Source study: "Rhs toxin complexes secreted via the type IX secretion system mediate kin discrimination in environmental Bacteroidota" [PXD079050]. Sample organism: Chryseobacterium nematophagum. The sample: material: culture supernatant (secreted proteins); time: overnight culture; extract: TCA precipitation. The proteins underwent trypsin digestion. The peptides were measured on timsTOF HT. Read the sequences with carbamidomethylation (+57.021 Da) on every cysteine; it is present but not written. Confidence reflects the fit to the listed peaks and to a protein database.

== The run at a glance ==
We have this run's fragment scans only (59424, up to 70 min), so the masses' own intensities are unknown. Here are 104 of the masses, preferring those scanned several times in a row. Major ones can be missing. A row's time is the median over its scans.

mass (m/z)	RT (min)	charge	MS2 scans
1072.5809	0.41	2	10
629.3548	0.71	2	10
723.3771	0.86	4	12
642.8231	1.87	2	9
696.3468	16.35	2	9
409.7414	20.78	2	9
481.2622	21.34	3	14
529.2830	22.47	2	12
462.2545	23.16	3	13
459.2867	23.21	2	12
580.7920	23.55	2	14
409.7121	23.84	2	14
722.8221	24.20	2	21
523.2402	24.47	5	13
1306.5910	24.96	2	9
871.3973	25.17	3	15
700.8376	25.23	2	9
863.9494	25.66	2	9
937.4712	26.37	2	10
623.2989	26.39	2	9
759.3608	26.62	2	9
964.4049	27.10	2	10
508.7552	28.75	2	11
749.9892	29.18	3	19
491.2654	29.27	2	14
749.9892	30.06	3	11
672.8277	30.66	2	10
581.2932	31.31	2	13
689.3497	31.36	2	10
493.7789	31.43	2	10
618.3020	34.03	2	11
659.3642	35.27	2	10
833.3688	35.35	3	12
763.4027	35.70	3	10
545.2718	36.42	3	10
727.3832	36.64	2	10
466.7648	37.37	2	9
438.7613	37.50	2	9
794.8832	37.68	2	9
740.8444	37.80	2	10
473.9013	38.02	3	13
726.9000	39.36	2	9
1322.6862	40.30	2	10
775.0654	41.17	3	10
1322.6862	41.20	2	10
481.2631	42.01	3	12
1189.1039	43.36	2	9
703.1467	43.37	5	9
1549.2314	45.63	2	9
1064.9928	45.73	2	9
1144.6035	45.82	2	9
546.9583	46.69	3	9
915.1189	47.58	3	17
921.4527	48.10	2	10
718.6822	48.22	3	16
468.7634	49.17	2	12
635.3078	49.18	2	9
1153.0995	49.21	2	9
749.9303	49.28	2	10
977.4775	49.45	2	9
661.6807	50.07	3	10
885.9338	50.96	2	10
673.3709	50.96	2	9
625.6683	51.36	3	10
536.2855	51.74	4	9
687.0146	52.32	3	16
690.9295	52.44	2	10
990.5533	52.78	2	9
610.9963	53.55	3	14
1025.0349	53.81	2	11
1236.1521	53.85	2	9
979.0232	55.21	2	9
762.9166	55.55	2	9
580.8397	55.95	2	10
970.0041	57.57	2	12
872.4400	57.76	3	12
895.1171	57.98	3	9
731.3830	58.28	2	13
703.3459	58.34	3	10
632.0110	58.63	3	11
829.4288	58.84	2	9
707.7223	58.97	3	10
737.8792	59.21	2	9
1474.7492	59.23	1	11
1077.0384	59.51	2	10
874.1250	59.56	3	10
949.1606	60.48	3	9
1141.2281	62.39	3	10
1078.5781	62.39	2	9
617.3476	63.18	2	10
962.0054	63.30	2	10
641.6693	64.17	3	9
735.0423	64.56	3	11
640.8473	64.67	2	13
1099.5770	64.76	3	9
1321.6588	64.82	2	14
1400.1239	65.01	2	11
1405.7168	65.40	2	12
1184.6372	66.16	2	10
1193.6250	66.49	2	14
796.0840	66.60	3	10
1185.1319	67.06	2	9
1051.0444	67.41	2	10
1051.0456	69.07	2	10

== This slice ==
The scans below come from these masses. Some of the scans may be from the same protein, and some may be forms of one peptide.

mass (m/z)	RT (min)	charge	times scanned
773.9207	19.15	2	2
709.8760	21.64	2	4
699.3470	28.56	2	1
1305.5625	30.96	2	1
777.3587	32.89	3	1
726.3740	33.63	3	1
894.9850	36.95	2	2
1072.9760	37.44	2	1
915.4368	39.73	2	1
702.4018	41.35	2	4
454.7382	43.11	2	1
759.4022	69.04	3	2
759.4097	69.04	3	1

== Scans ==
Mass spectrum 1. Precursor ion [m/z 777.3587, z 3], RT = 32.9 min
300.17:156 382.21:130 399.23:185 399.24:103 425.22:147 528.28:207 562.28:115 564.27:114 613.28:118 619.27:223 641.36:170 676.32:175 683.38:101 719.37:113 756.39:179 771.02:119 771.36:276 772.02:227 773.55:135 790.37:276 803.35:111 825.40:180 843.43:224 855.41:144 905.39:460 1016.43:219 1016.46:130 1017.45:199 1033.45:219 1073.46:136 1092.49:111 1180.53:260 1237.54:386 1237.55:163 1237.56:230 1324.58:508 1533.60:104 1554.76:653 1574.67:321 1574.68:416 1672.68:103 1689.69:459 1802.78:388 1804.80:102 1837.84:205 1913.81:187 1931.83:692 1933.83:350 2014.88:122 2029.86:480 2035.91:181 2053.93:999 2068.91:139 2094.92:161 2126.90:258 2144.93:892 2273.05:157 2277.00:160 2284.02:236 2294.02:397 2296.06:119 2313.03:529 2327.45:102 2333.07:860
Peptide call: GKNVEIDSYSGFQDNNHFMK [very strong, 99%]
Protein: Nicotinamidase (D1632_11120, A0A3M7LFD1)
Interpreted peaks: 300.17 (b3); 382.21 (b4-NH3); 399.23 (b4); 425.22 (y3); 528.28 (b5); 562.28 (y4); 619.27 (y10^2+); 641.36 (b6); 676.32 (y5); 756.39 (b7); 771.36 (parent-H2O^3+); 790.37 (y6); 825.40 (b8-H2O); 843.43 (b8); 905.39 (y7); 1016.43 (y8-NH3); 1033.45 (y8); 1092.49 (b19^2+); 1180.53 (y9); 1237.54 (y10); 1324.58 (y11); 1574.67 (y13); 1672.68 (y14-NH3); 1689.69 (y14); 1802.78 (y15); 1913.81 (y16-H2O); 1931.83 (y16); 2035.91 (b18-NH3); 2126.90 (y18-H2O); 2144.93 (y18); 2273.05 (y19)

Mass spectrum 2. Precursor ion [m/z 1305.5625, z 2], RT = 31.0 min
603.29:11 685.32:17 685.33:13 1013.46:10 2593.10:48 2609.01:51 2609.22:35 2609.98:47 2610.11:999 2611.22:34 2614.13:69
Peptide call: GNNVFAYEDSGNQNSPGSSPDGGPSR [weak, 60%]
Protein: T9SS C-terminal target domain-containing protein (D1632_13320, A0A3M7L755), if the peptide is right
Interpreted peaks: 603.29 (b6); 685.33 (y7); 1013.46 (y11); 2610.11 (parent)

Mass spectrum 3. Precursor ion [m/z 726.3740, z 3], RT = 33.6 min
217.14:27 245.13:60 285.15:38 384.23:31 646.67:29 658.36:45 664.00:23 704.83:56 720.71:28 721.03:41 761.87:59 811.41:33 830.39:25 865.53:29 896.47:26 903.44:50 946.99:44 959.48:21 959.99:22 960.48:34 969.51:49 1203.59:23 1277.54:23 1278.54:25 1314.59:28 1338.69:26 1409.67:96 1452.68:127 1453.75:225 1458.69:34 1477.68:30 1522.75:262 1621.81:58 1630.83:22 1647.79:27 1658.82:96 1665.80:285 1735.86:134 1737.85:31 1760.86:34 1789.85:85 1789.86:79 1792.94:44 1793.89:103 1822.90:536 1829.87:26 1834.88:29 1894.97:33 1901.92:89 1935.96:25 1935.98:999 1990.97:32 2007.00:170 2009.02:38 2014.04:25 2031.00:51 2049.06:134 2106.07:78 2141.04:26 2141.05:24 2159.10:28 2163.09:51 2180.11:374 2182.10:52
Peptide call: AVNVKPDNGRDSIYEMIQK [very strong, 99%]
Protein: Nicotinamidase (D1632_11120, A0A3M7LFD1)
Interpreted peaks: 285.15 (b3); 384.23 (b4); 720.71 (parent-NH3^3+); 811.41 (y6); 946.99 (y16^2+); 1630.83 (a15); 1647.79 (y14-H2O); 1658.82 (b15); 1665.80 (y14); 1789.85 (b16); 1793.89 (y15); 2007.00 (y17); 2031.00 (b18); 2106.07 (y18)

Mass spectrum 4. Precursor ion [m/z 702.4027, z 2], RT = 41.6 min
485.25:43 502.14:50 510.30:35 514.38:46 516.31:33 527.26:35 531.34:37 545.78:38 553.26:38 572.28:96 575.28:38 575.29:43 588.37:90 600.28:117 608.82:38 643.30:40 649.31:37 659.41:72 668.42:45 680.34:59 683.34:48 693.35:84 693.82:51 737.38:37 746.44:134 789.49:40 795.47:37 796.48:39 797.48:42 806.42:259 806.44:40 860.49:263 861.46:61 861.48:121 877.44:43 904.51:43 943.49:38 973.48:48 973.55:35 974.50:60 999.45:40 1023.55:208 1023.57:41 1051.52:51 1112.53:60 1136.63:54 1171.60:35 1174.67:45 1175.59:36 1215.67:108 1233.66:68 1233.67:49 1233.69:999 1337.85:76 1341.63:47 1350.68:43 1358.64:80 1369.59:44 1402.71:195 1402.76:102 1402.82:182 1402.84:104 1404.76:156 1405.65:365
Peptide call: GIPIYNSAGSALIK [very strong, 99%]
Protein: T9SS C-terminal target domain-containing protein (D1632_13320, A0A3M7L755)
Interpreted peaks: 531.34 (y5); 575.28 (int PIYNS); 588.37 (y6); 659.41 (y7); 746.44 (y8); 860.49 (y9); 1023.55 (y10); 1136.63 (y11); 1215.67 (y12-H2O); 1233.69 (y12)

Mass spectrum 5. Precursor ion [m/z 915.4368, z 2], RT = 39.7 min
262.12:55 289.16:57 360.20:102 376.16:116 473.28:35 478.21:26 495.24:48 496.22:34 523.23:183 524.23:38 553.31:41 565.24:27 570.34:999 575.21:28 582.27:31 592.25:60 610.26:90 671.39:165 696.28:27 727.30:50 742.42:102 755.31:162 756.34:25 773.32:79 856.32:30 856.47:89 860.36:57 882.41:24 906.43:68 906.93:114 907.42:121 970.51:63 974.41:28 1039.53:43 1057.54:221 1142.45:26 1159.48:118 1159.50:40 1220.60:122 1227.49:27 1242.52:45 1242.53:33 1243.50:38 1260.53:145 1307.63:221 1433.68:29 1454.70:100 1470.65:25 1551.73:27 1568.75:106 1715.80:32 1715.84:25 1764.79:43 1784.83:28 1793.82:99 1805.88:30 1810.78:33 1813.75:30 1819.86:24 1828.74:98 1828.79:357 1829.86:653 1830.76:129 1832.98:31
Peptide call: NFNFSYSNNATPLANR [very strong, 99%]
Protein: T9SS C-terminal target domain-containing protein (D1632_13320, A0A3M7L755)
Interpreted peaks: 262.12 (b2); 289.16 (y2); 360.20 (y3); 376.16 (b3); 473.28 (y4); 495.24 (a4); 496.22 (int FNFS); 523.23 (b4); 553.31 (y5-NH3); 570.34 (y5); 582.27 (a5); 592.25 (b5-H2O); 610.26 (b5); 671.39 (y6); 742.42 (y7); 755.31 (b6-H2O); 773.32 (b6); 856.47 (y8); 860.36 (b7); 906.43 (parent-H2O^2+); 906.93 (parent-NH3^2+); 970.51 (y9); 974.41 (b8); 1039.53 (y10-H2O); 1057.54 (y10); 1142.45 (b10-NH3); 1159.48 (b10); 1220.60 (y11); 1242.52 (b11-H2O); 1243.50 (b11-NH3); 1260.53 (b11); 1307.63 (y12); 1454.70 (y13); 1470.65 (b13); 1551.73 (y14-NH3); 1568.75 (y14); 1715.80 (y15); 1829.86 (parent)

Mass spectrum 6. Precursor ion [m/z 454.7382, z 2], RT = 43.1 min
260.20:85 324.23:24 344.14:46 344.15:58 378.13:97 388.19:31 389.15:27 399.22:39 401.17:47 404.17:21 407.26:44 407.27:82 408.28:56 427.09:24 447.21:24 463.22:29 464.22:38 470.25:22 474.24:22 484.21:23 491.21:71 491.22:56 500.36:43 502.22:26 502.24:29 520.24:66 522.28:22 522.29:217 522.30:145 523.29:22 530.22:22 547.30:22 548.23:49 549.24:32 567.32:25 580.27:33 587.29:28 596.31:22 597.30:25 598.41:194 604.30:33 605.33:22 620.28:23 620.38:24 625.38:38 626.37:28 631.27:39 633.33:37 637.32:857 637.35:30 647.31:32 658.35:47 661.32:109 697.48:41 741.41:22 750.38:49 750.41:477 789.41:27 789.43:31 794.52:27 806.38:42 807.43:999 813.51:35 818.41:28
Peptide call: TGLDDFLK [very strong, 99%]
Protein: Nicotinamidase (D1632_11120, A0A3M7LFD1)
Interpreted peaks: 260.20 (y2); 378.13 (int DDF); 401.17 (int GLDD); 407.27 (y3); 484.21 (b5-H2O); 502.22 (b5); 522.29 (y4); 631.27 (b6-H2O); 637.32 (y5); 750.41 (y6); 789.41 (y7-H2O); 807.43 (y7)

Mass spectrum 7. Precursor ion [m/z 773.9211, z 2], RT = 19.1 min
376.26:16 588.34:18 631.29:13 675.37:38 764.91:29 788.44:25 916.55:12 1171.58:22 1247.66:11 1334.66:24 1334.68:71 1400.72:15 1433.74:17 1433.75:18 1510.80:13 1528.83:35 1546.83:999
Peptide call: LVSSEDKISPDTKK [very strong, 99%]
Protein: T9SS C-terminal target domain-containing protein (D1632_13320, A0A3M7L755)
Interpreted peaks: 376.26 (y3); 588.34 (y5); 631.29 (b6); 675.37 (y6); 764.91 (parent-H2O^2+); 788.44 (y7); 916.55 (y8); 1171.58 (b11); 1247.66 (y11); 1334.68 (y12); 1400.72 (b13); 1433.75 (y13); 1546.83 (parent)

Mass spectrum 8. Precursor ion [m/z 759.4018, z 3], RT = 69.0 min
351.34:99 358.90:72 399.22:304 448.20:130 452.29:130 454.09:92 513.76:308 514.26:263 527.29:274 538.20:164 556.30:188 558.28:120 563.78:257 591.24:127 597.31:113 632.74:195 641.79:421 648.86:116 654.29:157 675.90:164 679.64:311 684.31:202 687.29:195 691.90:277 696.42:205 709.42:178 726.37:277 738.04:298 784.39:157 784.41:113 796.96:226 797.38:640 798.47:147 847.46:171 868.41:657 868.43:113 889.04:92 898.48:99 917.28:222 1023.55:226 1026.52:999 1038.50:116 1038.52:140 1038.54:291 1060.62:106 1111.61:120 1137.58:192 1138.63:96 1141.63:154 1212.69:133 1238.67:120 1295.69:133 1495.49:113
Peptide call: YHEIQLLEIVGLALDYCVK [strong, 90%]
Protein: Nicotinamidase (D1632_11120, A0A3M7LFD1)
Interpreted peaks: 399.22 (int EIVG); 513.76 (b8^2+); 654.29 (b5-NH3); 684.31 (y5); 784.41 (b6); 796.96 (b14^2+); 797.38 (y6); 868.43 (y7); 1026.52 (b8); 1038.52 (y9); 1137.58 (y10); 1238.67 (b10); 1295.69 (b11)

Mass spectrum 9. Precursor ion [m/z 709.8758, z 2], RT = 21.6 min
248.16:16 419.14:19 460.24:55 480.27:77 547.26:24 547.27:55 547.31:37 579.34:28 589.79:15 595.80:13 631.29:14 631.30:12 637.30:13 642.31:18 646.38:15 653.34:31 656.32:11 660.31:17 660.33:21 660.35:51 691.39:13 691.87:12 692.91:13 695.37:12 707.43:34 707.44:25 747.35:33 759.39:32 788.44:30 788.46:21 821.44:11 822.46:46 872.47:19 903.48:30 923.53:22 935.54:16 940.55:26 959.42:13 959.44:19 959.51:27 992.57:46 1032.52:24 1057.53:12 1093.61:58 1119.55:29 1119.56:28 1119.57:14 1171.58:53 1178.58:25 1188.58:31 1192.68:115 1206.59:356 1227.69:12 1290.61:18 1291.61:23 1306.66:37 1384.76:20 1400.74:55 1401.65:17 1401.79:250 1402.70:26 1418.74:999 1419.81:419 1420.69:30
Against scan 7, this peptide measures about 128.09 Da lighter. Recurring here: that scan's b6 and b11. Shifted by that mass: scan 7's y3 to 248.16 (y2 here), y5 to 460.24 (y4 here), y6 to 547.27 (y5 here), y7 to 660.35 (y6 here), y8 to 788.46 (y7 here).
Peptide call: LVSSEDKISPDTK [very strong, 99%]
Protein: T9SS C-terminal target domain-containing protein (D1632_13320, A0A3M7L755)
Interpreted peaks: 248.16 (y2); 419.14 (int SSED); 460.24 (y4); 547.27 (y5); 631.29 (b6); 653.34 (y12^2+); 660.35 (y6); 759.39 (b7); 788.46 (y7); 872.47 (b8); 903.48 (y8); 959.51 (b9); 1032.52 (y9); 1119.55 (y10); 1171.58 (b11); 1188.58 (y11-H2O); 1206.59 (y11); 1418.74 (parent)

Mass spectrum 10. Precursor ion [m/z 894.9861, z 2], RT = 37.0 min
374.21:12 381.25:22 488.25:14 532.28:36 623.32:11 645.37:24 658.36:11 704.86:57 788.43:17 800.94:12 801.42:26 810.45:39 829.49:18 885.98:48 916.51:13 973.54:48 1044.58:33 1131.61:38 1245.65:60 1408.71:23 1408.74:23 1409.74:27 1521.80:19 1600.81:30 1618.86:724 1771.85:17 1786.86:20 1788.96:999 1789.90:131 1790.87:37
Relative to scan 4, the neutral mass is about 385.17 Da heavier. Shifted by that mass: that scan's y5 to 916.51 (y8 here), y6 to 973.54 (y9 here), y7 to 1044.58 (y10 here), y8 to 1131.61 (y11 here), y9 to 1245.65 (y12 here).
Peptide call: GIPIYNSAGSALIKDNR [very strong, 99%]
Protein: T9SS C-terminal target domain-containing protein (D1632_13320, A0A3M7L755)
Interpreted peaks: 374.21 (int PIY); 381.25 (b4); 488.25 (int PIYN); 532.28 (y4); 623.32 (y12^2+); 645.37 (y5); 658.36 (b6); 704.86 (y13^2+); 800.94 (y15-H2O^2+); 801.42 (y15-NH3^2+); 829.49 (y7); 885.98 (parent-H2O^2+); 916.51 (y8); 973.54 (y9); 1044.58 (y10); 1131.61 (y11); 1245.65 (y12); 1408.71 (y13); 1521.80 (y14); 1600.81 (y15-H2O); 1618.86 (y15); 1788.96 (parent)

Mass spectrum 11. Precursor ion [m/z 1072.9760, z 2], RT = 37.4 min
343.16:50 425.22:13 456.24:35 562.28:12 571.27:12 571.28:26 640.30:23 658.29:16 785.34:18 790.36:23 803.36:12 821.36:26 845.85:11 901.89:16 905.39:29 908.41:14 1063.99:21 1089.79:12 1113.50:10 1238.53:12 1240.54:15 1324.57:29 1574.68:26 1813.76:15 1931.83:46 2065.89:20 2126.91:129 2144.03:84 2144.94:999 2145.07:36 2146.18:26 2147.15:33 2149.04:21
Against scan 1, the neutral mass is about 185.12 Da lighter. Recurring here: scan 1's y3, y4, y6, y7, y11 and y13. Shifted by that mass: scan 1's b5 to 343.16 (b3 here), b6 to 456.24 (b4 here), b7 to 571.27 (b5 here).
Peptide call: NVEIDSYSGFQDNNHFMK [very strong, 99%]
Protein: Nicotinamidase (D1632_11120, A0A3M7LFD1)
Interpreted peaks: 343.16 (b3); 425.22 (y3); 456.24 (b4); 562.28 (y4); 571.27 (b5); 640.30 (b6-H2O); 790.36 (y6); 803.36 (b7-H2O); 821.36 (b7); 901.89 (y15^2+); 905.39 (y7); 1240.54 (b11); 1324.57 (y11); 1574.68 (y13); 2144.94 (parent)

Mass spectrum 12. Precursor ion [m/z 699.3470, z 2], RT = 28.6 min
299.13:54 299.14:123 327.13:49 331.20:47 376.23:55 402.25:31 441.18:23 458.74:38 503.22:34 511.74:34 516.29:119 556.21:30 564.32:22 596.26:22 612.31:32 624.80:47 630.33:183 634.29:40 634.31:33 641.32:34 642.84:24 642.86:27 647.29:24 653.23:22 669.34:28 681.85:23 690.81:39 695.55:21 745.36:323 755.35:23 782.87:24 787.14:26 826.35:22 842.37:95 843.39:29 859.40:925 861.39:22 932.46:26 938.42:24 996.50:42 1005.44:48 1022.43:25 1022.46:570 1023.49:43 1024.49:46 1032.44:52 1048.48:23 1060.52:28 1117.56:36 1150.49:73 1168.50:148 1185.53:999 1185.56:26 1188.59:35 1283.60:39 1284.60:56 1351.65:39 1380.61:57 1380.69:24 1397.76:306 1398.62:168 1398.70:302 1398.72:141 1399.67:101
Peptide call: LVYYNDNNNLR [very strong, 99%]
Protein: T9SS C-terminal target domain-containing protein (D1632_13320, A0A3M7L755)
Interpreted peaks: 299.14 (int YY-CO); 327.13 (int YY); 376.23 (b3); 402.25 (y3); 441.18 (int YYN); 503.22 (y8-NH3^2+); 511.74 (y8^2+); 516.29 (y4); 630.33 (y5); 634.29 (y10-NH3^2+); 745.36 (y6); 859.40 (y7); 1005.44 (y8-NH3); 1022.46 (y8); 1168.50 (y9-NH3); 1185.53 (y9); 1284.60 (y10)

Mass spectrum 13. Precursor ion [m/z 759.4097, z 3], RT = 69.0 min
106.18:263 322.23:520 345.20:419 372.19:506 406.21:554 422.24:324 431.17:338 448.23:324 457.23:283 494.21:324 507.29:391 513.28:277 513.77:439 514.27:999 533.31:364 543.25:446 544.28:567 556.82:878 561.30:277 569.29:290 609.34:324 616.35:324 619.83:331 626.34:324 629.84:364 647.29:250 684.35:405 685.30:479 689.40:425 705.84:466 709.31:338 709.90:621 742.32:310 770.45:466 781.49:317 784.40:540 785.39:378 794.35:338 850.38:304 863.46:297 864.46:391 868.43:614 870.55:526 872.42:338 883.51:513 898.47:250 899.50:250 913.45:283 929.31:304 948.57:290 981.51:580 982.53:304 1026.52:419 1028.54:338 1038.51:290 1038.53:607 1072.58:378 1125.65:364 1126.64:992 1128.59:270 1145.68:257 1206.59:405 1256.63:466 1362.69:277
Same precursor as scan 8 and at about the same time. Shared peaks include scan 8's b6, b8, b8^2+, y7 and y9.
Peptide call: YHEIQLLEIVGLALDYCVK [strong, 90%]
Protein: Nicotinamidase (D1632_11120, A0A3M7LFD1)
Interpreted peaks: 406.21 (y3); 513.77 (b8^2+); 543.25 (b4); 561.30 (b9-H2O^2+); 616.35 (y16^3+); 619.83 (b10^2+); 784.40 (b6); 868.43 (y7); 981.51 (y8); 1026.52 (b8); 1038.53 (y9); 1362.69 (y12-NH3)

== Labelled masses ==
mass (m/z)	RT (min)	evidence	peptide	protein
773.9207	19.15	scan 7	LVSSEDKISPDTKK	T9SS C-terminal target domain-containing protein (A0A3M7L755)
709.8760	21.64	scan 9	LVSSEDKISPDTK	T9SS C-terminal target domain-containing protein (A0A3M7L755)
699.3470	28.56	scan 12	LVYYNDNNNLR	T9SS C-terminal target domain-containing protein (A0A3M7L755)
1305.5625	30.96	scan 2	GNNVFAYEDSGNQNSPGSSPDGGPSR (uncertain)	T9SS C-terminal target domain-containing protein (A0A3M7L755), if the peptide is right
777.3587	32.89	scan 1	GKNVEIDSYSGFQDNNHFMK	Nicotinamidase (A0A3M7LFD1)
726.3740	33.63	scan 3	AVNVKPDNGRDSIYEMIQK	Nicotinamidase (A0A3M7LFD1)
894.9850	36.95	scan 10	GIPIYNSAGSALIKDNR	T9SS C-terminal target domain-containing protein (A0A3M7L755)
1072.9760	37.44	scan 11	NVEIDSYSGFQDNNHFMK	Nicotinamidase (A0A3M7LFD1)
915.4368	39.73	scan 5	NFNFSYSNNATPLANR	T9SS C-terminal target domain-containing protein (A0A3M7L755)
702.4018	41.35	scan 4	GIPIYNSAGSALIK	T9SS C-terminal target domain-containing protein (A0A3M7L755)
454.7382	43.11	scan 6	TGLDDFLK	Nicotinamidase (A0A3M7LFD1)
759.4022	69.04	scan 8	YHEIQLLEIVGLALDYCVK	Nicotinamidase (A0A3M7LFD1)
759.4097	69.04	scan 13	YHEIQLLEIVGLALDYCVK	Nicotinamidase (A0A3M7LFD1)

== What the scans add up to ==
- Scans 1, 3, 6, 8, 11 and 13: 5 peptides of Nicotinamidase (D1632_11120, A0A3M7LFD1). These scans cover residues 109-155 and 177-195 of its 201 residues.
- Scans 4, 5, 7, 9, 10 and 12: 6 peptides of T9SS C-terminal target domain-containing protein (D1632_13320, A0A3M7L755). These scans cover residues 74-90, 153-163, 308-323 and 822-835 of its 866 residues. Scan 2 may belong here too.